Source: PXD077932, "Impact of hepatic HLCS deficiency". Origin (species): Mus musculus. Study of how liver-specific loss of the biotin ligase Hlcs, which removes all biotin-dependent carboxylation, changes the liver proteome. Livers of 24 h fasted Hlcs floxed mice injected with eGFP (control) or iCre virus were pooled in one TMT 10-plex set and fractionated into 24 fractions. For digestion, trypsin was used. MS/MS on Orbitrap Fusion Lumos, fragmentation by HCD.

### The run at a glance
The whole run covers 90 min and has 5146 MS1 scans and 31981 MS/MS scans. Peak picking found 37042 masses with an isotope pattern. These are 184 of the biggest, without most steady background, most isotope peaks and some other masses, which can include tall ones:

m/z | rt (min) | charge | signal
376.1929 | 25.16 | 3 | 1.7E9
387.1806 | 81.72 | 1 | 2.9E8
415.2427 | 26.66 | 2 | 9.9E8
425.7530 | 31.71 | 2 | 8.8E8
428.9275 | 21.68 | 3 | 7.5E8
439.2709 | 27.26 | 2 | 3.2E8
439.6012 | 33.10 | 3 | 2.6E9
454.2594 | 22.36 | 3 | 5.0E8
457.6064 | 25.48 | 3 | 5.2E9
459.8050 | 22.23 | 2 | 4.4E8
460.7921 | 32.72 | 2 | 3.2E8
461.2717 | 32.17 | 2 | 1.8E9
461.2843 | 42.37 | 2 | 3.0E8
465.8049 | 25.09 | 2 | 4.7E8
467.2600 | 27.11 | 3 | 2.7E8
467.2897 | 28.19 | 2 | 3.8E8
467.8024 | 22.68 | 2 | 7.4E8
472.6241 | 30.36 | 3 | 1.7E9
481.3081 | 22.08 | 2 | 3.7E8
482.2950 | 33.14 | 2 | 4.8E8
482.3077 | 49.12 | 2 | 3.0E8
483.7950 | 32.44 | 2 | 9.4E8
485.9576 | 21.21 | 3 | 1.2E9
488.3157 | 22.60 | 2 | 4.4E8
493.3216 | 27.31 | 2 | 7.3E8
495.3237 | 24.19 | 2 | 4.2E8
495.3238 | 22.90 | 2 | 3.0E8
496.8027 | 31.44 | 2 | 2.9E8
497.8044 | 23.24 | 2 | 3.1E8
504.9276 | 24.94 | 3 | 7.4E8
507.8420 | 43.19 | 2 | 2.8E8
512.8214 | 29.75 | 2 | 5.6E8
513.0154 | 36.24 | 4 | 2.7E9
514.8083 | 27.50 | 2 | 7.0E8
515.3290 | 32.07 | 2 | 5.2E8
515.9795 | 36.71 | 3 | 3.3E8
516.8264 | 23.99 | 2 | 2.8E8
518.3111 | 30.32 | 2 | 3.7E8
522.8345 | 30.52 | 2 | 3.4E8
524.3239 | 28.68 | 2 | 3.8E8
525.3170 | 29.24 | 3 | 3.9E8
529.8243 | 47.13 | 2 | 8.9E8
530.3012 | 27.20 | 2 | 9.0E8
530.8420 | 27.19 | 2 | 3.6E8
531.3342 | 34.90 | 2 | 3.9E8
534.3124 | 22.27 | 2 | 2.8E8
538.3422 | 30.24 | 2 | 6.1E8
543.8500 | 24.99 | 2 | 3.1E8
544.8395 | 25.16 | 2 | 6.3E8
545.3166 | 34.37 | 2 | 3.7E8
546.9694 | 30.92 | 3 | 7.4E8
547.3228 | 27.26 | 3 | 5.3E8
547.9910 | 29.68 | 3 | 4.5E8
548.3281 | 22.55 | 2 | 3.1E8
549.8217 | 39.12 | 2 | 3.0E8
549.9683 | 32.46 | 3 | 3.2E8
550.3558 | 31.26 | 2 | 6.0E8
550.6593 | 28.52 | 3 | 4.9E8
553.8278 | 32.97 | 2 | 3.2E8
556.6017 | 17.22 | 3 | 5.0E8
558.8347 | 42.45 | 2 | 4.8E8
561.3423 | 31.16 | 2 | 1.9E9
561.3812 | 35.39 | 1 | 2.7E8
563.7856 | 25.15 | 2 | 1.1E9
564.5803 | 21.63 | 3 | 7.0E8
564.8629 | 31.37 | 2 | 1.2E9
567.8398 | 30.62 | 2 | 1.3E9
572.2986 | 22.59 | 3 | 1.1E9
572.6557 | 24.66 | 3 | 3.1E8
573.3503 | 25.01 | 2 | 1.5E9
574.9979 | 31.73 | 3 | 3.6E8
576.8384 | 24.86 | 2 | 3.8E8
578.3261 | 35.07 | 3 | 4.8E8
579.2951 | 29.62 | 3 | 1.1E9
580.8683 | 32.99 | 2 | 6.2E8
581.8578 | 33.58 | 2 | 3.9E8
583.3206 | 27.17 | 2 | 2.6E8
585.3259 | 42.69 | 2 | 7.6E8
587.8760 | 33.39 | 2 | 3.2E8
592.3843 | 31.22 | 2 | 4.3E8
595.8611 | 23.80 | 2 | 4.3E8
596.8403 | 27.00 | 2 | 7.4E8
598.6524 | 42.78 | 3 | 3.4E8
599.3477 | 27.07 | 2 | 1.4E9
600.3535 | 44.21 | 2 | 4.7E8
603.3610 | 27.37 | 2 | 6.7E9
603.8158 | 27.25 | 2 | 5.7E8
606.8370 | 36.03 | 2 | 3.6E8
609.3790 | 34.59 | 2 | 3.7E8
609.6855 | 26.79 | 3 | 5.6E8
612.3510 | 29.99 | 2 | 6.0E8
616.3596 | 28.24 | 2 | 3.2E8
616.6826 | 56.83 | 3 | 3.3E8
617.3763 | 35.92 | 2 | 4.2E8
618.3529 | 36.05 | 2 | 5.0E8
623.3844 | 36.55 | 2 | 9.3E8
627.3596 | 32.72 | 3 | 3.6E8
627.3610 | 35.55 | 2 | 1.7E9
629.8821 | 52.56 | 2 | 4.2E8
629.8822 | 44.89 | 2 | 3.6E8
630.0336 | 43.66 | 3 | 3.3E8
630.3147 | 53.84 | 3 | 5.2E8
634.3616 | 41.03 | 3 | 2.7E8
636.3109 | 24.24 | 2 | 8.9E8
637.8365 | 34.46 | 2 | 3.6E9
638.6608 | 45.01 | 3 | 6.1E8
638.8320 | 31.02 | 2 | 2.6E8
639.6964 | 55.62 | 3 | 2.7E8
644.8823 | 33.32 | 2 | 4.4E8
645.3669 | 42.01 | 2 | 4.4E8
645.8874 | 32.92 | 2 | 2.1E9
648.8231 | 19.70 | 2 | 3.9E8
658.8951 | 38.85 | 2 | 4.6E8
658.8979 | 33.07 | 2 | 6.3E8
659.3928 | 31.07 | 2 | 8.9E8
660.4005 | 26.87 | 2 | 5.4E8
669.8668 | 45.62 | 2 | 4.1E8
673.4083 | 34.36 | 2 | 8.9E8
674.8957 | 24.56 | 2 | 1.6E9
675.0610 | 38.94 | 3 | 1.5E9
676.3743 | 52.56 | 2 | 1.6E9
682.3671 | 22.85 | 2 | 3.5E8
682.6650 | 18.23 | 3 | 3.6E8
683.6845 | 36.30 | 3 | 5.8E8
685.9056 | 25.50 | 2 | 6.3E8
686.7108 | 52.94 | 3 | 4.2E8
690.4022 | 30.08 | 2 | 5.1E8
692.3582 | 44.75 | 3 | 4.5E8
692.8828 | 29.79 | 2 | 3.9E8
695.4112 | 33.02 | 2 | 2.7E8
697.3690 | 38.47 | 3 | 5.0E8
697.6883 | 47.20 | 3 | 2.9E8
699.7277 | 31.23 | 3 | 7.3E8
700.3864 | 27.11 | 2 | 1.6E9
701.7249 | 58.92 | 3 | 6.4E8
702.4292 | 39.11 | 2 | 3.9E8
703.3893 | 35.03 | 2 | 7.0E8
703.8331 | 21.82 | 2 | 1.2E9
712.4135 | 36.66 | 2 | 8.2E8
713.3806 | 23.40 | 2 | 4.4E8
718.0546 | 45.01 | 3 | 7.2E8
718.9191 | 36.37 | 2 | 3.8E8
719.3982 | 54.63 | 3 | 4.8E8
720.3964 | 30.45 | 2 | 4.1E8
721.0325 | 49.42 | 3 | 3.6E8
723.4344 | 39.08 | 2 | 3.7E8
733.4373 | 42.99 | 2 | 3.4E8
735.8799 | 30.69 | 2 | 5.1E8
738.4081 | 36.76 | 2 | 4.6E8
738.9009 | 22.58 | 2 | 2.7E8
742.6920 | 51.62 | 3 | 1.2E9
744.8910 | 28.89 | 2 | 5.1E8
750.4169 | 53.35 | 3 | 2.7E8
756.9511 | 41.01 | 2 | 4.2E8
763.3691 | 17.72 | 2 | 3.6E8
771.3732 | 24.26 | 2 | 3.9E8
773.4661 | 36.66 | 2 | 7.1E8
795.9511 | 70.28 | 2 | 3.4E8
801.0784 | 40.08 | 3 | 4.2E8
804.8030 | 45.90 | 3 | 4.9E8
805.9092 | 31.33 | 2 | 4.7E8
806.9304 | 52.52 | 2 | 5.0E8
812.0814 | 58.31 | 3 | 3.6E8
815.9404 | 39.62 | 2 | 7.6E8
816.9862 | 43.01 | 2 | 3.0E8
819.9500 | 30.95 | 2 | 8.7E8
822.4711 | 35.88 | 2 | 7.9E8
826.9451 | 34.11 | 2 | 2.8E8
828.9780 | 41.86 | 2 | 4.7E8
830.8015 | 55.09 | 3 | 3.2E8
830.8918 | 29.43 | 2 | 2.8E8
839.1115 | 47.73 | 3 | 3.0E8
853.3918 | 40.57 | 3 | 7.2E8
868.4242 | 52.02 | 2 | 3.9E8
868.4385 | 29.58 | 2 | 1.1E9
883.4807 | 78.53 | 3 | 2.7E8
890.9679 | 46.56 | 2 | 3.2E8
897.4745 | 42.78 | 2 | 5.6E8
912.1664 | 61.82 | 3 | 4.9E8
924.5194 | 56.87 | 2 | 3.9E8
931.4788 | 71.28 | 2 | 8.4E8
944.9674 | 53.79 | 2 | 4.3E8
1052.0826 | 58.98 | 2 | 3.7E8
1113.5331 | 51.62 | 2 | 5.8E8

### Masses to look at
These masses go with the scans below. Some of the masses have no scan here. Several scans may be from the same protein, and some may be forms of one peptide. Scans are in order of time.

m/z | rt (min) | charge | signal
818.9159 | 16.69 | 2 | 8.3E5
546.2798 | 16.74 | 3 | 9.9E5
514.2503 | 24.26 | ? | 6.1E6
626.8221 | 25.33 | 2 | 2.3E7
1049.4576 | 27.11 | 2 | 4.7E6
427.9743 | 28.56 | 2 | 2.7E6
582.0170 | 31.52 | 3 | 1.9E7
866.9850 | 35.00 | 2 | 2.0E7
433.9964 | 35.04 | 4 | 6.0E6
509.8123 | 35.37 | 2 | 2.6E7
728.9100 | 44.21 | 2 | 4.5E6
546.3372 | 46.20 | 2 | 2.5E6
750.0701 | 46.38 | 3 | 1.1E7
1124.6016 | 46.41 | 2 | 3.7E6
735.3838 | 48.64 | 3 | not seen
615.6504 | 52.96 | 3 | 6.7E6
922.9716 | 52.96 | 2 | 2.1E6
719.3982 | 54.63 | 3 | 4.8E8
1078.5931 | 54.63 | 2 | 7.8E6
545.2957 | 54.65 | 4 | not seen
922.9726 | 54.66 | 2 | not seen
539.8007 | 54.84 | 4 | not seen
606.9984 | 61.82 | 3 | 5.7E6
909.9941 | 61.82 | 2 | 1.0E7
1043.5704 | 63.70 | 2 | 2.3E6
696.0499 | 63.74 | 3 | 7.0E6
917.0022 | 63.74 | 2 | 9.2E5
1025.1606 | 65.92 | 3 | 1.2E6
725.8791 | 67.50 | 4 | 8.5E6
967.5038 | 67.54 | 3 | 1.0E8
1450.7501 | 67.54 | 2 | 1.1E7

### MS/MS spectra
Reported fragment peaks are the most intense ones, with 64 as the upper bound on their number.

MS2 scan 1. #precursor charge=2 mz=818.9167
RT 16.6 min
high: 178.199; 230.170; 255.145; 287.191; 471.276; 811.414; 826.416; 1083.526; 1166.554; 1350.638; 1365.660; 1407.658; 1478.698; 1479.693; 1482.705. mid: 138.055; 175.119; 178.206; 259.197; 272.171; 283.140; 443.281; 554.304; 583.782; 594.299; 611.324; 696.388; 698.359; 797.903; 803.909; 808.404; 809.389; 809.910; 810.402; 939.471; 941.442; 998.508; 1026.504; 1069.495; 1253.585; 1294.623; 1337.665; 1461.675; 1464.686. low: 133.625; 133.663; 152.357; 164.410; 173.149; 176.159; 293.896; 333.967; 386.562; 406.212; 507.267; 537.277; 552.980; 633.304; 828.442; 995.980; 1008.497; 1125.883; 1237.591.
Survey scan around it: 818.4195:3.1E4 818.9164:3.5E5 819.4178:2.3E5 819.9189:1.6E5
Sequence: [+229.1629]-GPSPQDQSGPGGAPR
Confidence: 0.99
Protein: Putative lipid scramblase CLPTM1 (Clptm1, Q8VBZ3)
Ions assigned: y(9) (826.416), b(6) (811.414), y(12) (1166.554), y(14) (1350.638), intact tag (230.170), b(3) (471.276), b(1) (287.191), b(9) (1083.526), y(2)-NH3 (255.145), b(13) (1365.660), a(3) (443.281), precursor-H2O^2 (809.910), y(10) (941.442), b(8) (1026.504), y(8) (698.359), b(12) (1294.623), b(5) (696.388), y(7) (611.324), b(7) (939.471), a(13) (1337.665), precursor-NH3^2 (810.402), y(2) (272.171), y(9)-NH3 (809.389), y(13) (1253.585), a(1) (259.197), y(1) (175.119), y(6) (554.304), y(9)-H2O (808.404), y(12)^2 (583.782), y(11) (1069.495), a(8) (998.508), int PGGA (283.140), y(7)-NH3 (594.299), y(6)-NH3 (537.277), b(8)-H2O (1008.497), b(11) (1237.591)

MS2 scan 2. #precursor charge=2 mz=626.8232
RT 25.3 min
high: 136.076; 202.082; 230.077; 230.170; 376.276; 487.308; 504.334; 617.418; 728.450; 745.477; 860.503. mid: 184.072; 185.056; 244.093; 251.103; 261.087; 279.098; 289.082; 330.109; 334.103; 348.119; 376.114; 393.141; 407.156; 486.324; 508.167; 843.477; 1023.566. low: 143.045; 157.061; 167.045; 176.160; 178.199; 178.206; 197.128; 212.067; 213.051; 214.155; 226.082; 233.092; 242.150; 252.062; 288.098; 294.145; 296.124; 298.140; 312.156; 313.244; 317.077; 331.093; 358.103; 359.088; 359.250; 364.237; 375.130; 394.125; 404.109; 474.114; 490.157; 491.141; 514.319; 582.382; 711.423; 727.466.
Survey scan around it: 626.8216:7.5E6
Sequence: NDYDQLQK[+229.1629]
Confidence: 0.99
Protein: Desmoplakin (Dsp, E9Q557)
Ions assigned: y(2) (504.334), y(1) (376.276), y(3) (617.418), immonium Y (136.076), b(2) (230.077), y(5) (860.503), intact tag (230.170), y(2)-NH3 (487.308), y(4)-NH3 (728.450), y(4) (745.477), a(2) (202.082), b(3) (393.141), int DY-CO (251.103), int DY (279.098), int DQ (244.093), b(3)-NH3 (376.114), y(2)-H2O (486.324), b(4) (508.167), int YDQ (407.156), y(6) (1023.566), y(5)-NH3 (843.477), b(3)-H2O (375.130), b(2)-NH3 (213.051), b(2)-H2O (212.067), int DYD (394.125), b(4)-NH3 (491.141), y(4)-H2O (727.466), int QL-CO (214.155), b(4)-H2O (490.157), int QL (242.150), y(1)-NH3 (359.250)

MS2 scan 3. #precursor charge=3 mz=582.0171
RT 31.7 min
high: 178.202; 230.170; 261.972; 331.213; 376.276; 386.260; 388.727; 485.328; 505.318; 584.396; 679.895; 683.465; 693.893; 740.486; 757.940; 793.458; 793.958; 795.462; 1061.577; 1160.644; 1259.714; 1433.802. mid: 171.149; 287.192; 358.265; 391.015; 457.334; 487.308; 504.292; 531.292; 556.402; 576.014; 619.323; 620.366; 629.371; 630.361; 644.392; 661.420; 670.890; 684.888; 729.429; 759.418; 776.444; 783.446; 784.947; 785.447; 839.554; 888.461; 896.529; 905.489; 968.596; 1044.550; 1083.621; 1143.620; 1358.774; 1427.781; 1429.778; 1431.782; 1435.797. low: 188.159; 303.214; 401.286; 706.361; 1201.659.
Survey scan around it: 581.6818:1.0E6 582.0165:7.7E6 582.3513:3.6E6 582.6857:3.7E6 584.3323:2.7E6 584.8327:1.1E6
Sequence: [+229.1629]-GVVVVGVEDREK[+229.1629]
Confidence: 0.99
Protein: Translational activator of cytochrome c oxidase 1 (Taco1, Q8K0Z7)
Ions assigned: b(4) (584.396), b(3) (485.328), b(6) (740.486), intact tag (230.170), y(3)^2 (331.213), y(4)^2 (388.727), y(7) (1061.577), y(8) (1160.644), b(2) (386.260), y(1) (376.276), b(5) (683.465), y(2) (505.318), y(9) (1259.714), y(10)^2 (679.895), y(7)-NH3 (1044.550), y(5)-NH3 (888.461), b(9) (1083.621), a(2) (358.265), b(1) (287.192), y(4)-NH3 (759.418), y(9)^2 (630.361), b(7) (839.554), b(8) (968.596), y(3) (661.420), y(3)-NH3 (644.392), precursor-H2O^3 (576.014), y(11)^2 (729.429), b(10)^2 (620.366), y(10) (1358.774), y(8)-NH3 (1143.620), a(4) (556.402), a(3) (457.334), y(5) (905.489), y(4) (776.444), y(7)^2 (531.292), y(10)-H2O^2 (670.890), b(11)^2 (684.888), y(2)-H2O (487.308)

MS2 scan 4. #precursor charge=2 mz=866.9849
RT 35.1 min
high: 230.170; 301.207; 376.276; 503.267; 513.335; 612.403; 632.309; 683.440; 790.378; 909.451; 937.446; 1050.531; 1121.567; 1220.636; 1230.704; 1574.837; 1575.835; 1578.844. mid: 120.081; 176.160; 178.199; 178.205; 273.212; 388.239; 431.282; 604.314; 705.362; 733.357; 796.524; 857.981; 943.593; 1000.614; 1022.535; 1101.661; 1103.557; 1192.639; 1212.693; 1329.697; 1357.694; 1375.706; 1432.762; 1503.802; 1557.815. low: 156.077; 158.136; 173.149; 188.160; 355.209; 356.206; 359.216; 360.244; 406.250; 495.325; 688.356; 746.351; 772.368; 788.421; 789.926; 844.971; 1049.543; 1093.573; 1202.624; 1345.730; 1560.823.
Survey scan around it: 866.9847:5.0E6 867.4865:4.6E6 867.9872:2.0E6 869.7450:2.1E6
Sequence: [+229.1629]-ASDETGFIAVHK[+229.1629]
Confidence: 0.99
Protein: Bifunctional epoxide hydrolase 2 (Ephx2, P34914)
Ions assigned: b(9) (1121.567), y(2) (513.335), b(7) (937.446), b(8) (1050.531), intact tag (230.170), y(1) (376.276), b(10) (1220.636), b(3) (503.267), a(7) (909.451), b(6) (790.378), y(4) (683.440), y(3) (612.403), b(4) (632.309), b(1) (301.207), y(9) (1230.704), b(5) (733.357), y(5) (796.524), a(8) (1022.535), a(1) (273.212), y(8) (1101.661), y(11) (1432.762), y(7) (1000.614), b(11) (1357.694), precursor-H2O^2 (857.981), a(4) (604.314), b(2) (388.239), a(5) (705.362), y(6) (943.593), a(10) (1192.639), immonium F (120.081), b(9)-H2O (1103.557), y(9)-H2O (1212.693), a(11) (1329.697), a(9) (1093.573), y(10) (1345.730), b(10)-H2O (1202.624), y(2)-H2O (495.325), a(2) (360.244), b(6)-H2O (772.368)

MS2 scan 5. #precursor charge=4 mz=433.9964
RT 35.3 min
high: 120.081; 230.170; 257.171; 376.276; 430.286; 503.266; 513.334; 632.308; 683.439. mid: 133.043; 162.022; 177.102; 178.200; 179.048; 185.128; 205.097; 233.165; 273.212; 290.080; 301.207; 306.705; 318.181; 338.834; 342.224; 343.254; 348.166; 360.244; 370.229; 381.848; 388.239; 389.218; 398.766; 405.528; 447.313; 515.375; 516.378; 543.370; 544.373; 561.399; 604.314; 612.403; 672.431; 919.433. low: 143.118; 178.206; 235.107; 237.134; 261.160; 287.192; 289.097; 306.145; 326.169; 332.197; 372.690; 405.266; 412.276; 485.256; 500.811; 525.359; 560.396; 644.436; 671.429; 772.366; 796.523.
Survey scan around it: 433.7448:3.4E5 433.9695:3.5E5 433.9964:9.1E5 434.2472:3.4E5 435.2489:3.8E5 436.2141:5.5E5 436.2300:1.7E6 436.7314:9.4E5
The same neutral mass as scan 4, at another charge and at about the same time. Shared peaks include that scan's b(2), b(3), b(4), y(1), y(2), y(3), y(4) and y(5).
Sequence: [+229.1629]-ASDETGFIAVHK[+229.1629]
Confidence: 0.99
Protein: Bifunctional epoxide hydrolase 2 (Ephx2, P34914)
Ions assigned: b(3) (503.266), y(1) (376.276), y(2) (513.334), y(2)^2 (257.171), intact tag (230.170), immonium F (120.081), b(4) (632.308), y(4) (683.439), y(3) (612.403), b(2) (388.239), b(1) (301.207), a(4) (604.314), int GFI (318.181), y(4)^2 (342.224), int GF-CO (177.102), y(3)^2 (306.705), b(2)-H2O (370.229), a(1) (273.212), int FI-CO (233.165), y(5)^2 (398.766), int GF (205.097), a(2) (360.244), b(7)-H2O (919.433), int GFIA (389.218), int IA (185.128), int FI (261.160), int TGF (306.145), b(6)-H2O (772.366), b(3)-H2O (485.256), int FIA (332.197), y(7)^2 (500.811), y(5) (796.523), int VH (237.134)

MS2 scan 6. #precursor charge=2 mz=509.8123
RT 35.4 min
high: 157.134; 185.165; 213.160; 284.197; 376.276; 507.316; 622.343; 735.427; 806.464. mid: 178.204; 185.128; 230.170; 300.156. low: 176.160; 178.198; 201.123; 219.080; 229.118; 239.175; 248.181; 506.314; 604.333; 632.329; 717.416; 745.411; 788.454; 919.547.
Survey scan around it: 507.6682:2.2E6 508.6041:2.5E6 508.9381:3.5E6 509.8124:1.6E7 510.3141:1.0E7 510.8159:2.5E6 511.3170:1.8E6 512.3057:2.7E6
Sequence: VLAIDMK[+229.1629]
Confidence: 0.99
Protein: Bifunctional epoxide hydrolase 2 (Ephx2, P34914)
Ions assigned: y(3) (622.343), y(2) (507.316), b(2) (213.160), a(2) (185.165), y(5) (806.464), y(1) (376.276), y(4) (735.427), int LA-CO (157.134), b(3) (284.197), intact tag (230.170), int LA (185.128), int AID (300.156), y(3)-H2O (604.333), y(6) (919.547), int ID (229.118), int ID-CO (201.123), y(5)-H2O (788.454), y(4)-H2O (717.416)

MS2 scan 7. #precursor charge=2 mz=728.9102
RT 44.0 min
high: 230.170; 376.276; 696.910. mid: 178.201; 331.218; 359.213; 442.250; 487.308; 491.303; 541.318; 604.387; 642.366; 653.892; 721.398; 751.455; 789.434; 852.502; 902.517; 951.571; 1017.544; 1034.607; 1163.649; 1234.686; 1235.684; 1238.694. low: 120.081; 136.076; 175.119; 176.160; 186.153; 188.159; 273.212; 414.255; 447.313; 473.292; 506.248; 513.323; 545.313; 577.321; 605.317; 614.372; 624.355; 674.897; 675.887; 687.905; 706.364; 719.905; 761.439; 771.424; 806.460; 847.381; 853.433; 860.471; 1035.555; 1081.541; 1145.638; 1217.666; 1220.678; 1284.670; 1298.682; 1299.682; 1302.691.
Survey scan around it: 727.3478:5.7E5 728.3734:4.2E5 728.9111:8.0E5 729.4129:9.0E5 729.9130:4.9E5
Sequence: [+229.1629]-EM[+15.9949]VTFLDK[+229.1629]
Confidence: 0.99
Protein: Bifunctional epoxide hydrolase 2 (Ephx2, P34914)
Ions assigned: precursor-CH4SO^2 (696.910), y(1) (376.276), intact tag (230.170), b(7)-CH4SO (1017.544), y(5) (852.502), b(1) (359.213), y(7)-CH4SO (1034.607), a(1) (331.218), y(4) (751.455), b(4)-CH4SO (642.366), b(5)-CH4SO (789.434), b(2)-CH4SO (442.250), y(6) (951.571), y(3) (604.387), b(6)-CH4SO (902.517), y(2) (491.303), b(3)-CH4SO (541.318), b(2) (506.248), b(4) (706.364), b(7) (1081.541), immonium F (120.081), b(3) (605.317), a(3) (577.321), b(5) (853.433), precursor-H2O^2 (719.905), y(2)-H2O (473.292)

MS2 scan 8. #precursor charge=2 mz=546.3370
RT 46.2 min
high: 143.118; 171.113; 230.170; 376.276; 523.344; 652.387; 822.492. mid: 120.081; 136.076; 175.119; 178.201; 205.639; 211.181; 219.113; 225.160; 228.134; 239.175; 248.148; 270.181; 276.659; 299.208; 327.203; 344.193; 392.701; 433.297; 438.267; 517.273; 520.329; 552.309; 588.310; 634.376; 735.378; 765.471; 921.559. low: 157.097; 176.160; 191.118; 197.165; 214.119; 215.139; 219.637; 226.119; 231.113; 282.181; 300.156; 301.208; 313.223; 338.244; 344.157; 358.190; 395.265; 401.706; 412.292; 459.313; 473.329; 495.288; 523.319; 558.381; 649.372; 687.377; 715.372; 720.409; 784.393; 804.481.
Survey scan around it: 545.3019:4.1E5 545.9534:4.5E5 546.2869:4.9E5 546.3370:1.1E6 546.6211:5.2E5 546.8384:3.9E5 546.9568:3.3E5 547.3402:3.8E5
Sequence: GLVGIEFK[+229.1629]
Confidence: 0.99
Protein: Desmoplakin (Dsp, E9Q557)
Ions assigned: y(3) (652.387), y(2) (523.344), y(5) (822.492), y(1) (376.276), a(2) (143.118), b(2) (171.113), intact tag (230.170), immonium F (120.081), y(3)-H2O (634.376), y(4) (765.471), b(4) (327.203), b(3) (270.181), a(4) (299.208), y(6) (921.559), int VG (157.097), int GIE (300.156), y(5)-H2O (804.481)

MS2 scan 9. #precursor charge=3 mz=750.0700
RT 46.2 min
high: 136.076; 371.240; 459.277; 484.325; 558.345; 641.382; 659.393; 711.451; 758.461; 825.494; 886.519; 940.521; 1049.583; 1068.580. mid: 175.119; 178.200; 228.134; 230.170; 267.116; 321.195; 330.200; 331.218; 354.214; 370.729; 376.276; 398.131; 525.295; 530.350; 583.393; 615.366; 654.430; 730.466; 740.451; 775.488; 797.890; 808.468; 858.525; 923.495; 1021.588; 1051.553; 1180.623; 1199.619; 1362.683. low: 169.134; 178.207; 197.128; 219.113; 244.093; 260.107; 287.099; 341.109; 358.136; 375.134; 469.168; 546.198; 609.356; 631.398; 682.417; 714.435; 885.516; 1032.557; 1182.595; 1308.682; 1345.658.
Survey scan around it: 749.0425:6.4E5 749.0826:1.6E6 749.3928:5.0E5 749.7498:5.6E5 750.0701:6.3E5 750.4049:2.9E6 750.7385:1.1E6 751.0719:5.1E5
Sequence: [+229.1629]-TQVTVQYMQDNGAVIPVR
Confidence: 0.99
Protein: S-adenosylmethionine synthase isoform type-1 (Mat1a, Q91X83)
Ions assigned: b(6) (886.519), b(4) (659.393), y(3) (371.240), b(5) (758.461), y(8) (825.494), y(9) (940.521), y(10) (1068.580), b(7) (1049.583), b(3) (558.345), b(4)-H2O (641.382), immonium Y (136.076), b(2) (459.277), y(4) (484.325), y(7) (711.451), y(11) (1199.619), y(5) (583.393), y(1) (175.119), y(10)-NH3 (1051.553), y(3)-NH3 (354.214), b(5)-H2O (740.451), y(12) (1362.683), b(8) (1180.623), a(6) (858.525), a(3) (530.350), a(5) (730.466), y(6) (654.430), intact tag (230.170), a(7) (1021.588), y(9)-NH3 (923.495), b(1) (331.218), int QV (228.134), y(8)-NH3 (808.468), a(4) (631.398), int PV (197.128), int PV-CO (169.134), y(11)-NH3 (1182.595), int QDN (358.136), b(7)-NH3 (1032.557), int DNG (287.099), y(12)-NH3 (1345.658), int MQ (260.107), int QD (244.093), int MQD (375.134), b(9) (1308.682)

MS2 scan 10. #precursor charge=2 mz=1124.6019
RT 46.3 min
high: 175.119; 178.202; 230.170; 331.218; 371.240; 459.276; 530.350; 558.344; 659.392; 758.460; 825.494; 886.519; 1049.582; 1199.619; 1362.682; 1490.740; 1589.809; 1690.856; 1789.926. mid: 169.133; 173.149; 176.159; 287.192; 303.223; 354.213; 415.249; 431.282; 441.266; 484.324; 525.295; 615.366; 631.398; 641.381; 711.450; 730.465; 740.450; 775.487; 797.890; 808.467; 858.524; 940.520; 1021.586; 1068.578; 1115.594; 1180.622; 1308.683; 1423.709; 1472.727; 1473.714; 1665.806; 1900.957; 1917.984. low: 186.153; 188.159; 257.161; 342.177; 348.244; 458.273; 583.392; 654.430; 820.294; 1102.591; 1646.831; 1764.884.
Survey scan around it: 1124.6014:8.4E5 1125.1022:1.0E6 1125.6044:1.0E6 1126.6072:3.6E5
Same neutral mass as scan 9, at another charge and at about the same time. Recurring here: scan 9's y(5), y(6), y(7), y(8), y(9), y(10), y(11) and y(12).
Sequence: [+229.1629]-TQVTVQYMQDNGAVIPVR
Confidence: 0.99
Protein: S-adenosylmethionine synthase isoform type-1 (Mat1a, Q91X83)
Ions assigned: y(8) (825.494), b(2) (459.276), y(15) (1690.856), b(4) (659.392), b(6) (886.519), y(13) (1490.740), y(12) (1362.682), b(3) (558.344), intact tag (230.170), b(5) (758.460), b(7) (1049.582), b(1) (331.218), y(3) (371.240), y(14) (1589.809), a(3) (530.350), y(16) (1789.926), y(11) (1199.619), y(1) (175.119), b(8) (1180.622), y(3)-NH3 (354.213), y(13)-NH3 (1473.714), y(17) (1917.984), a(1) (303.223), b(10) (1423.709), y(10) (1068.578), a(2) (431.282), a(5) (730.465), y(7) (711.450), b(5)-H2O (740.450), y(9) (940.520), b(2)-H2O (441.266), y(8)-NH3 (808.467), b(4)-H2O (641.381), precursor-H2O^2 (1115.594), y(4) (484.324), a(6) (858.524), b(13) (1665.806), y(13)-H2O (1472.727), a(4) (631.398), y(17)-NH3 (1900.957), a(7) (1021.586), b(9) (1308.683), y(5) (583.392), b(14) (1764.884), y(2)-NH3 (257.161), int NGAV (342.177), y(6) (654.430)

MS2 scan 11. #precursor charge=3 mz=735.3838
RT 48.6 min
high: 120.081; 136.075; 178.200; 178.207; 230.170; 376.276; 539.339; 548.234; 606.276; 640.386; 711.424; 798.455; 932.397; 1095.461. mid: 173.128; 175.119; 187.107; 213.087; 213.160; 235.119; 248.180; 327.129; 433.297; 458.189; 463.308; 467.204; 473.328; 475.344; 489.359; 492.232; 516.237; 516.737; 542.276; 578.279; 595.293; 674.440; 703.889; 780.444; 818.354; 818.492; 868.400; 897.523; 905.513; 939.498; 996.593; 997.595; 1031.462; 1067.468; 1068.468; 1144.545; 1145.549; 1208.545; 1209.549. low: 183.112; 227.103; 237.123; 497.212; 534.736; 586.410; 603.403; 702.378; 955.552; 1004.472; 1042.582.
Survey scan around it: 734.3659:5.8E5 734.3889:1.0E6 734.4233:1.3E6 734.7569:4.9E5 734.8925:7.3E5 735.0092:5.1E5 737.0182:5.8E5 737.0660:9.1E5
Sequence: [+229.1629]-DM[+15.9949]NPDNYLVVSATYK[+229.1629]
Confidence: 0.99
Protein: Growth arrest-specific protein 2 (Gas2, P11862)
Ions assigned: y(1) (376.276), intact tag (230.170), b(6) (932.397), immonium Y (136.075), b(7) (1095.461), y(5) (798.455), y(3) (640.386), b(3) (606.276), y(2) (539.339), y(4) (711.424), y(6) (897.523), b(5) (818.354), int NPD (327.129), b(8) iso1 (1209.549), b(8) (1208.545), y(5)-H2O (780.444), b(6)-CH4SO (868.400), a(7) iso1 (1068.468), b(7)-CH4SO (1031.462), a(7) (1067.468), b(8)-CH4SO iso1 (1145.549), b(2) (492.232), b(3)-CH4SO (542.276), b(8)-CH4SO (1144.545), y(7) (996.593), a(3) (578.279), int PD (213.087), int LV (213.160), int VS (187.107)

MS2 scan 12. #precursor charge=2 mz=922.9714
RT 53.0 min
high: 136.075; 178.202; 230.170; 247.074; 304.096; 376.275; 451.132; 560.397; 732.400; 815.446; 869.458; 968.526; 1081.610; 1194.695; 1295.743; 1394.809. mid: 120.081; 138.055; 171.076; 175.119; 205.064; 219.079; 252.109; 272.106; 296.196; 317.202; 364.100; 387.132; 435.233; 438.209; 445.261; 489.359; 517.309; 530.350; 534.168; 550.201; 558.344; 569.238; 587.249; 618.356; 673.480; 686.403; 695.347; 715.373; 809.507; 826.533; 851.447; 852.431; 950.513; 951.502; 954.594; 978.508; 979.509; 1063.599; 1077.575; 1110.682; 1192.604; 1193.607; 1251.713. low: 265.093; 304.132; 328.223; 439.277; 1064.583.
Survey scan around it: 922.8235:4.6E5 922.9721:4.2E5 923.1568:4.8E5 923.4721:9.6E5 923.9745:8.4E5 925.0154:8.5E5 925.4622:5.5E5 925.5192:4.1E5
Sequence: DMGM[+15.9949]VTILVHNTASALR
Confidence: 0.99
Protein: Bifunctional epoxide hydrolase 2 (Ephx2, P34914)
Ions assigned: y(10) (1081.610), y(8) (869.458), y(12) (1295.743), y(9) (968.526), b(3) (304.096), y(11) (1194.695), y(7) (732.400), y(13) (1394.809), b(4) (451.132), b(2) (247.074), a(2) (219.079), y(1) (175.119), int GM[+15.9949] (205.064), y(6) (618.356), y(8)^2 (435.233), y(8)-NH3 (852.431), int HN (252.109), b(4)-CH4SO (387.132), y(7)-NH3 (715.373), y(5) (517.309), y(9)-H2O (950.513), b(5) (550.201), y(8)-H2O (851.447), y(9)-NH3 (951.502), y(10)-H2O (1063.599), b(6)-CH4SO (587.249), int GM[+15.9949]V (304.132), int TIL (328.223), y(10)-NH3 (1064.583)

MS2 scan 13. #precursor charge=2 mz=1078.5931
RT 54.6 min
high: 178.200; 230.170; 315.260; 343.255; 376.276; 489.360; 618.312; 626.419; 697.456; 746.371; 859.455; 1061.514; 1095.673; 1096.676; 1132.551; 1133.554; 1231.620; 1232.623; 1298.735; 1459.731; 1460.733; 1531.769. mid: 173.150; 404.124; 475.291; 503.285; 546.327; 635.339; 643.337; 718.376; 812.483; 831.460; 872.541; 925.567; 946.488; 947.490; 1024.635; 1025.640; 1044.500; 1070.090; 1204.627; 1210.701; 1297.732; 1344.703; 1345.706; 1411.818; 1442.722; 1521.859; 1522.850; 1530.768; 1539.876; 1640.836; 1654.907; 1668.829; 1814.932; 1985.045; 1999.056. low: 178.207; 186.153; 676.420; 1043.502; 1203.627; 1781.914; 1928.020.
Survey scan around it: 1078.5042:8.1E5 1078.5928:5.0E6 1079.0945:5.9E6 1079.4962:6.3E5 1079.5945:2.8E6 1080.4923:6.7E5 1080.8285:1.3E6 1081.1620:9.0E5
Sequence: [+229.1629]-IC[+57.0215]DQISDAVLDAHLK[+229.1629]
Confidence: 0.99
Protein: S-adenosylmethionine synthase isoform type-1 (Mat1a, Q91X83)
Ions assigned: intact tag (230.170), b(3) (618.312), y(4) (697.456), y(1) (376.276), b(7) (1061.514), y(2) (489.360), b(4) (746.371), y(3) (626.419), b(8) iso1 (1133.554), b(8) (1132.551), b(11) (1459.731), b(1) (343.255), b(9) iso1 (1232.623), b(5) (859.455), a(1) (315.260), b(9) (1231.620), y(8) iso1 (1096.676), y(8) (1095.673), y(5) (812.483), y(6) (925.567), a(4) (718.376), b(2) (503.285), a(5) (831.460), precursor-NH3^2 (1070.090), b(12) (1530.768), y(10) (1297.732), y(12)-NH3 iso1 (1522.850), b(6) iso1 (947.490), b(6) (946.488), y(7) iso1 (1025.640), y(12)-NH3 (1521.859), int C[+57.0215]DQ (404.124), a(2) (475.291), y(7) (1024.635), y(9) (1210.701), b(10) (1344.703), a(9) iso1 (1204.627), a(9) (1203.627), b(7)-H2O (1043.502)

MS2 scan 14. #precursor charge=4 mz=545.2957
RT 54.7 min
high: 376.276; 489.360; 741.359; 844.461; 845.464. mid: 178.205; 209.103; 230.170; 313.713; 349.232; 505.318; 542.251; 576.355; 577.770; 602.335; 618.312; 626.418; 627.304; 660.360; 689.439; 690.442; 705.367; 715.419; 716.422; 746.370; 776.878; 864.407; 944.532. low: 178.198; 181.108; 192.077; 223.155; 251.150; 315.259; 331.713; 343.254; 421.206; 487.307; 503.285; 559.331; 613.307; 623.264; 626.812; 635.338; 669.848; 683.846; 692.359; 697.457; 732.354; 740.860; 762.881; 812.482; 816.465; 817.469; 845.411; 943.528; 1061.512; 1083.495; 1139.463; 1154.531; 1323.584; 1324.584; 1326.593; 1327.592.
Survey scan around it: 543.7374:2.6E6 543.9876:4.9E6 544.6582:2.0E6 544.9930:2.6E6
Compared with scan 13, the neutral mass is about 21.98 Da heavier. Shared peaks include scan 13's b(2), b(3), b(4), y(1), y(2), y(3), y(4) and y(5). Shifted by that mass: that scan's b(7) to 1083.495, b(8) to 1154.531.
Sequence: [+229.1629]-IC[+57.0215]DQISDAVLDAHLK[+229.1629] + a sodium ion in place of a proton (+21.982 Da) (site open)
Confidence: 0.90
Protein: S-adenosylmethionine synthase isoform type-1 (Mat1a, Q91X83)
Ions assigned: y(2) (489.360), y(1) (376.276), b(3) (618.312), intact tag (230.170), y(3)^2 (313.713), y(10)^2 (660.360), b(4) (746.370), y(3) (626.418), y(4)^2 (349.232), b(1) (343.254), b(2) (503.285), int D[+21.9819]AVL (421.206), b(7) (1083.495), y(4) (697.457), a(1) (315.259), b(8) (1154.531), y(5) (812.482), b(13)^2 (845.411)

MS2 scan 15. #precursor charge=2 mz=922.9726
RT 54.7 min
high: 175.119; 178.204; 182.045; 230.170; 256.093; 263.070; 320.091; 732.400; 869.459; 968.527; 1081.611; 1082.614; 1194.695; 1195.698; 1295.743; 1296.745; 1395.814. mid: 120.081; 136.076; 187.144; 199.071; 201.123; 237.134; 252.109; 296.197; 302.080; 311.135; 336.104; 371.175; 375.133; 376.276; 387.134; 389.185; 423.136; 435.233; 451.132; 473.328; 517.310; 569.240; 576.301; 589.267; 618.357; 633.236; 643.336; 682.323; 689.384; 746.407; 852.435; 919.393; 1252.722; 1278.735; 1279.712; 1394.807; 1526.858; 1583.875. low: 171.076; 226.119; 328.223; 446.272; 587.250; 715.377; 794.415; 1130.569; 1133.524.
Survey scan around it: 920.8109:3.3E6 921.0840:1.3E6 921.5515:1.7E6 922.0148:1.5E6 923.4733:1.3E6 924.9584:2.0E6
The same precursor as scan 12, but 2 min later. A modification may sit on another residue here, which would move the fragments between the two sites. Shared peaks include scan 12's y(7), y(8), y(8)^2, y(9), y(10), y(11), y(12) and y(13).
Sequence: DM[+15.9949]GMVTILVHNTASALR
Confidence: 0.99
Protein: Bifunctional epoxide hydrolase 2 (Ephx2, P34914)
Ions assigned: b(3) (320.091), y(8) (869.459), y(10) (1081.611), y(9) (968.527), y(12) (1295.743), b(2) (263.070), y(7) (732.400), b(3)-CH4SO (256.093), y(1) (175.119), y(11) (1194.695), b(4) (451.132), b(2)-CH4SO (199.071), y(6) (618.357), y(8)-NH3 (852.435), y(13) (1394.807), a(4) (423.136), y(8)^2 (435.233), int M[+15.9949]GM (336.104), int HN (252.109), b(3)-H2O (302.080), b(4)-CH4SO (387.134), b(6)-H2O (633.236), int VT (201.123), int GMVT (389.185), int VH (237.134), y(5) (517.310), int TIL (328.223), y(4) (446.272), b(6)-CH4SO (587.250), y(7)-NH3 (715.377)

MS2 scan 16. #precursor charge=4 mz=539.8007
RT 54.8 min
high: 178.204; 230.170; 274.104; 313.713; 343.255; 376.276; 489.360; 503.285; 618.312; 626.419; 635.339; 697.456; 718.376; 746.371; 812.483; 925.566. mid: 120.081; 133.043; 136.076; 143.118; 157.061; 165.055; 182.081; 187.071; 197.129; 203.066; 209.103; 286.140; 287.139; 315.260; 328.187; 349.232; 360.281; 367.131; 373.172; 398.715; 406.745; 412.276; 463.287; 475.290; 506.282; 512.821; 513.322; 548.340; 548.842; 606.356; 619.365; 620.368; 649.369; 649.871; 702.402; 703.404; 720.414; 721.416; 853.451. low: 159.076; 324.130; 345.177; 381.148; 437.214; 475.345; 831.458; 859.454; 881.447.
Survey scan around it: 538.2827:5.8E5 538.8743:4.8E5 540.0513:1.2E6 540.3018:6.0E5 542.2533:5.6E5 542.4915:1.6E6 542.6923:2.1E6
Same neutral mass as scan 13, at another charge and at about the same time. The peaks in common include scan 13's b(4), b(5), y(1), y(2), y(3), y(4), y(5) and y(6).
Sequence: [+229.1629]-IC[+57.0215]DQISDAVLDAHLK[+229.1629]
Confidence: 0.99
Protein: S-adenosylmethionine synthase isoform type-1 (Mat1a, Q91X83)
Ions assigned: b(3) (618.312), b(4) (746.371), y(1) (376.276), y(2) (489.360), int SDA (274.104), y(3) (626.419), y(5) (812.483), b(2) (503.285), b(1) (343.255), intact tag (230.170), y(4) (697.456), y(3)^2 (313.713), y(6) (925.566), a(4) (718.376), y(6)^2 (463.287), int SD (203.066), y(10)^2 iso1 (649.871), y(10)^2 (649.369), y(5)^2 (406.745), int SDAV (373.172), immonium C(cam) (133.043), y(4)^2 (349.232), a(1) (315.260), int AH (209.103), y(8)^2 iso1 (548.842), y(8)^2 (548.340), int VLD (328.187), int DA (187.071), y(7)^2 iso1 (513.322), y(7)^2 (512.821), int DAV (286.140), a(2) (475.290), int DAH (324.130), int DA-CO (159.076), b(5) (859.454), int LDAH (437.214), a(5) (831.458)

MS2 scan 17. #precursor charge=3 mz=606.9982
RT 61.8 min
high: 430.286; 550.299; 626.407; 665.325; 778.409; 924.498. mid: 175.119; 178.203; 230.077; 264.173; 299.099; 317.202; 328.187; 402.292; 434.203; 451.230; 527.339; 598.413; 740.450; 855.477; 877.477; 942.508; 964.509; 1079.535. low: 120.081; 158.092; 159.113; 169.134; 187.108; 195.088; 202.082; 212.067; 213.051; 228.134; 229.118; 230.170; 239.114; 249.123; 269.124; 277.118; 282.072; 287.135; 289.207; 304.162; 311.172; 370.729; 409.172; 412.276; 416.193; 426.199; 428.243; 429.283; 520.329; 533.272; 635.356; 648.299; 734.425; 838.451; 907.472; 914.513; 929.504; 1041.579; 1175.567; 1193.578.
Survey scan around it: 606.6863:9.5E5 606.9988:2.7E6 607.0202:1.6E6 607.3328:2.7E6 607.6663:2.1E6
Sequence: [+229.1629]-SLPVNDSVLDVFER
Confidence: 0.99
Protein: Complement component C8 gamma chain (C8g, Q8VCG4)
Ions assigned: b(2) (430.286), y(6) (778.409), b(4) (626.407), y(4) (550.299), y(5) (665.325), b(7)-H2O (924.498), b(6) (855.477), y(7) (877.477), b(1) (317.202), y(1) (175.119), y(8) (964.509), a(4) (598.413), b(7) (942.508), a(2) (402.292), b(5) (740.450), y(3) (451.230), int ND (230.077), y(9) (1079.535), y(3)-NH3 (434.203), b(3) (527.339), int VLD (328.187), intact tag (230.170), y(10) (1193.578), immonium F (120.081), y(2)-NH3 (287.135), int FE (277.118), int PVND (426.199), b(2)-H2O (412.276), y(2) (304.162), a(7) (914.513), int LD (229.118), int FE-CO (249.123), int SV-CO (159.113), int PVN (311.172), int SV (187.108), b(8) (1041.579), b(6)-NH3 (838.451), y(5)-NH3 (648.299), y(1)-NH3 (158.092), y(4)-NH3 (533.272), int ND-CO (202.082), y(10)-H2O (1175.567), a(1) (289.207)

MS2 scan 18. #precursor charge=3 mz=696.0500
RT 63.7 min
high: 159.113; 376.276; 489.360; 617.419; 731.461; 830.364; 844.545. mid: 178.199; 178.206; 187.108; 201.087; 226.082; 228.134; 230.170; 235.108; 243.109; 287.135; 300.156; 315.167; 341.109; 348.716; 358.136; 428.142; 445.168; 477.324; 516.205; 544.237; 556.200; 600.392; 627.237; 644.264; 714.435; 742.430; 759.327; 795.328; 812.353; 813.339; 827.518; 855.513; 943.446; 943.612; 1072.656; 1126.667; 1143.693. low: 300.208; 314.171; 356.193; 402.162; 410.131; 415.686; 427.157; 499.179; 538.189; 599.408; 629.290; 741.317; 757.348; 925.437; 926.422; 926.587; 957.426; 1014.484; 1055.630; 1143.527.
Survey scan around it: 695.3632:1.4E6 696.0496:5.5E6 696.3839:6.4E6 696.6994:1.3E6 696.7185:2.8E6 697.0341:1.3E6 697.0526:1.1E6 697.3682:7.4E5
Sequence: SVQNDSQALAEVLNQLK[+229.1629]
Confidence: 0.99
Protein: Desmoplakin (Dsp, E9Q557)
Ions assigned: y(1) (376.276), y(2) (489.360), y(4) (731.461), y(5) (844.545), y(3) (617.419), b(8) (830.364), a(2) (159.113), y(4)-NH3 (714.435), intact tag (230.170), int AE (201.087), y(5)-NH3 (827.518), b(8)-H2O (812.353), y(3)-NH3 (600.392), int QN (243.109), y(8) (1143.693), b(8)-NH3 (813.339), y(6) (943.612), b(7) (759.327), int QND (358.136), b(2) (187.108), int AEV (300.156), y(8)-NH3 (1126.667), int VQ (228.134), b(5) (544.237), b(9) (943.446), y(7) (1072.656), int QNDS (445.168), b(3) (315.167), int SQA (287.135), int DSQA (402.162), y(6)-NH3 (926.587), y(7)-NH3 (1055.630), b(9)-NH3 (926.422), int LNQ (356.193), b(7)-H2O (741.317), b(9)-H2O (925.437), b(10) (1014.484), int LAE (314.171), y(3)-H2O (599.408), b(11) (1143.527)

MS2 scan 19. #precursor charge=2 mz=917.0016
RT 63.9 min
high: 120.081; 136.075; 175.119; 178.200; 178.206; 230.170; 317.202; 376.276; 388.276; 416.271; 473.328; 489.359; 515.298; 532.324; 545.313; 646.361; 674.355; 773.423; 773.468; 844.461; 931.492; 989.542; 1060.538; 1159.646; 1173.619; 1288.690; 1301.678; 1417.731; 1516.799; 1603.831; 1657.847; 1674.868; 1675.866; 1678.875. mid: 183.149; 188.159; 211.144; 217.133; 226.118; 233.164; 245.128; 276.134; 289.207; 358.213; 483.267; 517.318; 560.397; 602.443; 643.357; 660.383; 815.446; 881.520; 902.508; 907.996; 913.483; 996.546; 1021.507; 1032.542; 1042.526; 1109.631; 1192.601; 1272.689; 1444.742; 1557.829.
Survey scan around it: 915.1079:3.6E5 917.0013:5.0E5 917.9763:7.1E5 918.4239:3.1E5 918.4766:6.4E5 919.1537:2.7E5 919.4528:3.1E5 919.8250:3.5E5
Sequence: [+229.1629]-SVEEVASEIQPFLR
Confidence: 0.99
Protein: Desmoplakin (Dsp, E9Q557)
Ions assigned: intact tag (230.170), b(4) (674.355), b(8) (1060.538), y(12) (1417.731), y(10) (1159.646), b(1) (317.202), y(11) (1288.690), b(5) (773.423), immonium F (120.081), y(1) (175.119), y(4) (532.324), b(3) (545.313), b(10) (1301.678), b(6) (844.461), y(13) (1516.799), y(4)-NH3 (515.298), y(6) (773.468), y(8) (989.542), b(9) (1173.619), b(2) (416.271), b(7) (931.492), a(2) (388.276), a(4) (646.361), b(8)-H2O (1042.526), b(7)-H2O (913.483), int PF (245.128), a(1) (289.207), precursor-H2O^2 (907.996), y(5) (660.383), y(7) (902.508), a(8) (1032.542), int QP (226.118), int PFL (358.213), y(5)-NH3 (643.357), int PF-CO (217.133), a(3) (517.318)

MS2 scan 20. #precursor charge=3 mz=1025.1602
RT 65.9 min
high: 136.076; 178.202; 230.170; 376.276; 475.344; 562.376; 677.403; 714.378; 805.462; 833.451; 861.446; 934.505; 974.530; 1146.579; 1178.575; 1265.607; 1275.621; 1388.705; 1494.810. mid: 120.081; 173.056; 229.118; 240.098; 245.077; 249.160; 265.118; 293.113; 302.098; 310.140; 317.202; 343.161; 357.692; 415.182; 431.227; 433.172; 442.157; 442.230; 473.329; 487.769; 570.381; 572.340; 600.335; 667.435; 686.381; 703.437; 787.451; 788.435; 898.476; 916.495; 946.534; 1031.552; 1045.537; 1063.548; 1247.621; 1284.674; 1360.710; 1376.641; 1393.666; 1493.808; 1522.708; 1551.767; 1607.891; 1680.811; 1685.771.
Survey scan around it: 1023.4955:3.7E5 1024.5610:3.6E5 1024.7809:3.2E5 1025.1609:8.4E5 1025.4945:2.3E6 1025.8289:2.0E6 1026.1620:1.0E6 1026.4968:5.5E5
Sequence: [+229.1629]-SPWNFLGDELYEQSDEEQDSVK[+229.1629]
Confidence: 0.99
Protein: Putative lipid scramblase CLPTM1 (Clptm1, Q8VBZ3)
Ions assigned: y(1) (376.276), b(9) (1275.621), b(5) (861.446), b(4) (714.378), y(3) (562.376), b(8) (1146.579), b(6) (974.530), b(10) (1388.705), y(4) (677.403), y(9) (1265.607), y(5) (805.462), intact tag (230.170), immonium Y (136.076), y(6) (934.505), y(2) (475.344), y(8) (1178.575), a(5) (833.451), a(9) (1247.621), b(1) (317.202), y(7) (1063.548), b(11) (1551.767), b(7) (1031.552), b(3) (600.335), immonium F (120.081), y(10) (1393.666), a(10) (1360.710), int DE (245.077), y(5)-NH3 (788.435), y(11) (1522.708), b(12) (1680.811), y(6)-H2O (916.495), int YE (293.113), y(7)-H2O (1045.537), a(6) (946.534), int GDE (302.098), y(12) (1685.771), y(10)-NH3 (1376.641), a(4) (686.381), a(3) (572.340), int LGDE (415.182), int YE-CO (265.118), int GD (173.056), y(5)-H2O (787.451)

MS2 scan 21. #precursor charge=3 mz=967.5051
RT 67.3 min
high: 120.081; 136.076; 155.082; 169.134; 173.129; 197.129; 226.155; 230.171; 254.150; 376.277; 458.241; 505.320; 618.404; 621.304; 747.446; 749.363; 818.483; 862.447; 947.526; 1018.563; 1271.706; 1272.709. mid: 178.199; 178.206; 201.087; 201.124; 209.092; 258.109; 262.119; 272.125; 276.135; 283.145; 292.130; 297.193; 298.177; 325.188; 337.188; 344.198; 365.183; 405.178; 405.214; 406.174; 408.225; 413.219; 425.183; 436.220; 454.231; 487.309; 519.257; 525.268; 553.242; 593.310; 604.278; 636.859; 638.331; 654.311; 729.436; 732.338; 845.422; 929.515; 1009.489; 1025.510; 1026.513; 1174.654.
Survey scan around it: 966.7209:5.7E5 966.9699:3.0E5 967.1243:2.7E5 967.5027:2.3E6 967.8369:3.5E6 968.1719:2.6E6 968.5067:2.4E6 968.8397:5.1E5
Sequence: SIPVFNYQLYFQEPGVAEAELEK[+229.1629]
Confidence: 0.99
Protein: Bifunctional epoxide hydrolase 2 (Ephx2, P34914)
Ions assigned: y(2) (505.320), y(3) (618.404), y(1) (376.277), y(5) (818.483), y(4) (747.446), y(7) (1018.563), y(10) iso1 (1272.709), y(6) (947.526), int PG (155.082), y(10) (1271.706), int PGV (254.150), intact tag (230.171), immonium F (120.081), int PVFNYQ (749.363), int PVFNY (621.304), int PVFN (458.241), int PV (197.129), int PV-CO (169.134), immonium Y (136.076), a(2) (173.129), int PGVA (325.188), int FQ (276.135), int AE (201.087), int PGVAE (454.231), int PVF (344.198), int NYQ (406.174), int QE (258.109), y(4)-H2O (729.436), int FN (262.119), y(6)-H2O (929.515), int YQ (292.130), y(9) (1174.654), y(2)-H2O (487.309), int NYQL (519.257), int YQL (405.214), int FNY (425.183), int AEA (272.125), int FQE (405.178), int PGVAEA (525.268), b(3) (298.177), b(2) (201.124), int FNYQ (553.242)

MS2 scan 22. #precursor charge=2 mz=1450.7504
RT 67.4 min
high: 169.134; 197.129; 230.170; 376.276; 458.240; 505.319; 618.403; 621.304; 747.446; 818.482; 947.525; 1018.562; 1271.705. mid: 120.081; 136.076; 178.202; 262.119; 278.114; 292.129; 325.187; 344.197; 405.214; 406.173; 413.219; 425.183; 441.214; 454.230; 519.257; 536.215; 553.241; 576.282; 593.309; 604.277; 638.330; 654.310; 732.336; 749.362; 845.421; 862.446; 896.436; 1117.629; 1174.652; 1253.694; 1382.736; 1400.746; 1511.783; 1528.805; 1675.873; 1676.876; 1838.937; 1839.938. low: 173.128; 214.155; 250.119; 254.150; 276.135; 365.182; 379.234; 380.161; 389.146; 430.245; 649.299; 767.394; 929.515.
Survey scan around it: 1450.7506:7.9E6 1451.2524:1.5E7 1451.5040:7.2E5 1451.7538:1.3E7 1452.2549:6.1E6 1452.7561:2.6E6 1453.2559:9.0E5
The same neutral mass as scan 21, at another charge and at about the same time. The peaks in common include scan 21's y(2), y(3), y(4), y(5), y(6), y(7), y(9) and y(10).
Sequence: SIPVFNYQLYFQEPGVAEAELEK[+229.1629]
Confidence: 0.99
Protein: Bifunctional epoxide hydrolase 2 (Ephx2, P34914)
Ions assigned: y(10) (1271.705), y(1) (376.276), y(7) (1018.562), y(3) (618.403), y(5) (818.482), int PV (197.129), int PVFNY (621.304), int PVFN (458.240), int PV-CO (169.134), intact tag (230.170), y(2) (505.319), y(4) (747.446), y(6) (947.525), int PVF (344.197), int PVFNYQ (749.362), int FN (262.119), y(11) (1400.746), int NYQ (406.173), int FNY (425.183), y(13) iso1 (1676.876), int YQ (292.129), immonium F (120.081), y(13) (1675.873), y(11)-H2O (1382.736), y(9) (1174.652), immonium Y (136.076), y(12)-NH3 (1511.783), int YQL (405.214), y(10)-H2O (1253.694), int PGVAE (454.230), y(14) iso1 (1839.938), y(12) (1528.805), int NYQL (519.257), y(8) (1117.629), int NY (278.114), int PGVA (325.187), int FNYQ (553.241), y(14) (1838.937), int PGV (254.150), a(2) (173.128), y(6)-H2O (929.515), b(4)-H2O (379.234), int NY-CO (250.119), int FQ (276.135)

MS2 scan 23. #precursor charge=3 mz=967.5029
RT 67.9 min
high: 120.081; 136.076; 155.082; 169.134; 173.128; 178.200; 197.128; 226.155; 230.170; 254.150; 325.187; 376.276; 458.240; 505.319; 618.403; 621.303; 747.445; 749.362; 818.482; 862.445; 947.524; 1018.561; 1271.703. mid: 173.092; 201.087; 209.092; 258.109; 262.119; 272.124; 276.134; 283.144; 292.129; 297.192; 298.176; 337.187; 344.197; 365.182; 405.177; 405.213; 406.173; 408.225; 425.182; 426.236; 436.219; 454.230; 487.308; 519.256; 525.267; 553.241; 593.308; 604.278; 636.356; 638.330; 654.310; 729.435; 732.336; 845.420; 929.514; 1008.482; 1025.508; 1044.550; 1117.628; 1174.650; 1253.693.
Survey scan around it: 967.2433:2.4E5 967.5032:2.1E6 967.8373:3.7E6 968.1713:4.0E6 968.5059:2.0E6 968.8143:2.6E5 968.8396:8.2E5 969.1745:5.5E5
Same neutral mass as scan 22, at another charge. Recurring here: scan 22's y(3), y(4), y(5), y(6), y(7), y(8), y(9) and y(10).
Sequence: SIPVFNYQLYFQEPGVAEAELEK[+229.1629]
Confidence: 0.99
Protein: Bifunctional epoxide hydrolase 2 (Ephx2, P34914)
Ions assigned: y(2) (505.319), y(1) (376.276), y(3) (618.403), y(5) (818.482), y(7) (1018.561), y(4) (747.445), y(10) (1271.703), y(6) (947.524), int PG (155.082), int PGV (254.150), immonium F (120.081), int PVFNYQ (749.362), int PVFNY (621.303), intact tag (230.170), int PV (197.128), int PVFN (458.240), immonium Y (136.076), int PV-CO (169.134), a(2) (173.128), int PGVA (325.187), int FQ (276.134), int AE (201.087), int PGVAE (454.230), int QE (258.109), y(9) (1174.650), int PVF (344.197), int NYQ (406.173), int FN (262.119), b(3) (298.176), y(6)-H2O (929.514), y(10)^2 (636.356), int YQ (292.129), y(2)-H2O (487.308), y(4)-H2O (729.435), int NYQL (519.256), int FNYQ (553.241), int YQL (405.213), int FQE (405.177), int FNY (425.182), int AE-CO (173.092), int PGVAEA (525.267), y(8) (1117.628), b(9)-H2O (1044.550), int AEA (272.124), y(10)-H2O (1253.693)

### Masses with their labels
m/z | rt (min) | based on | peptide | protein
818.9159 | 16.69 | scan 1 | [+229.1629]-GPSPQDQSGPGGAPR | Clptm1
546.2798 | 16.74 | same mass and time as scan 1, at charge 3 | [+229.1629]-GPSPQDQSGPGGAPR | Clptm1
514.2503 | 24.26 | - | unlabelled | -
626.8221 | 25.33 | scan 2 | NDYDQLQK[+229.1629] | Dsp
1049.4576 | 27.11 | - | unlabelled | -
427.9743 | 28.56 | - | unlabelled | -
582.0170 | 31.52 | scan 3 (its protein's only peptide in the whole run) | [+229.1629]-GVVVVGVEDREK[+229.1629] | Taco1 (rests on one peptide)
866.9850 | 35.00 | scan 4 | [+229.1629]-ASDETGFIAVHK[+229.1629] | Ephx2
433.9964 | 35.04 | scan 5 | [+229.1629]-ASDETGFIAVHK[+229.1629] | Ephx2
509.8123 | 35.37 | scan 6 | VLAIDMK[+229.1629] | Ephx2
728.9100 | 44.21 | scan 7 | [+229.1629]-EM[+15.9949]VTFLDK[+229.1629] | Ephx2
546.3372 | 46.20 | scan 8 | GLVGIEFK[+229.1629] | Dsp
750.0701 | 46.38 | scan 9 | [+229.1629]-TQVTVQYMQDNGAVIPVR | Mat1a
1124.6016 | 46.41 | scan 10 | [+229.1629]-TQVTVQYMQDNGAVIPVR | Mat1a
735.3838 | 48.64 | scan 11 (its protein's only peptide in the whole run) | [+229.1629]-DM[+15.9949]NPDNYLVVSATYK[+229.1629] | Gas2 (rests on one peptide)
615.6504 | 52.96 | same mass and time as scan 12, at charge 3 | DMGM[+15.9949]VTILVHNTASALR | Ephx2
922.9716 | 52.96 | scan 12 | DMGM[+15.9949]VTILVHNTASALR | Ephx2
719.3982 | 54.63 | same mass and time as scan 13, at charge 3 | [+229.1629]-IC[+57.0215]DQISDAVLDAHLK[+229.1629] | Mat1a
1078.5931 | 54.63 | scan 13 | [+229.1629]-IC[+57.0215]DQISDAVLDAHLK[+229.1629] | Mat1a
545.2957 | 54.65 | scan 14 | [+229.1629]-IC[+57.0215]DQISDAVLDAHLK[+229.1629] with a sodium ion in place of a proton (+21.982 Da) (unlocalised) | Mat1a
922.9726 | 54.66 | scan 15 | DM[+15.9949]GMVTILVHNTASALR | Ephx2
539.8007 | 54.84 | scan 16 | [+229.1629]-IC[+57.0215]DQISDAVLDAHLK[+229.1629] | Mat1a
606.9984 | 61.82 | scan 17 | [+229.1629]-SLPVNDSVLDVFER | C8g
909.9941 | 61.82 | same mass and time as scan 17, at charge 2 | [+229.1629]-SLPVNDSVLDVFER | C8g
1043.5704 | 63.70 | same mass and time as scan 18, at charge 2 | SVQNDSQALAEVLNQLK[+229.1629] | Dsp
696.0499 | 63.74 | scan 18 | SVQNDSQALAEVLNQLK[+229.1629] | Dsp
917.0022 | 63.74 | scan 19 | [+229.1629]-SVEEVASEIQPFLR | Dsp
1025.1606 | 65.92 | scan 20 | [+229.1629]-SPWNFLGDELYEQSDEEQDSVK[+229.1629] | Clptm1
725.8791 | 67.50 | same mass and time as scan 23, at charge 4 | SIPVFNYQLYFQEPGVAEAELEK[+229.1629] | Ephx2
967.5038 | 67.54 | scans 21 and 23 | SIPVFNYQLYFQEPGVAEAELEK[+229.1629] | Ephx2
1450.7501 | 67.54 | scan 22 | SIPVFNYQLYFQEPGVAEAELEK[+229.1629] | Ephx2

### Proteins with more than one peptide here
- Scans 1 and 20: 2 peptides of Putative lipid scramblase CLPTM1 (Clptm1, Q8VBZ3). These scans cover residues 76-90 and 325-346 of its 664 residues.
- Scans 2, 8, 18 and 19: 4 peptides of Desmoplakin (Dsp, E9Q557). These scans cover residues 723-739, 1149-1156, 2012-2025 and 2331-2338 of its 2883 residues.
- Scans 4, 5, 6, 7, 12, 15, 21, 22 and 23: 5 peptides of Bifunctional epoxide hydrolase 2 (Ephx2, P34914). These scans cover residues 195-211, 286-292, 314-321, 375-397 and 409-420 of its 554 residues.
- Scans 9, 10, 13, 14 and 16: 2 peptides of S-adenosylmethionine synthase isoform type-1 (Mat1a, Q91X83). These scans cover residues 34-48 and 183-200 of its 396 residues.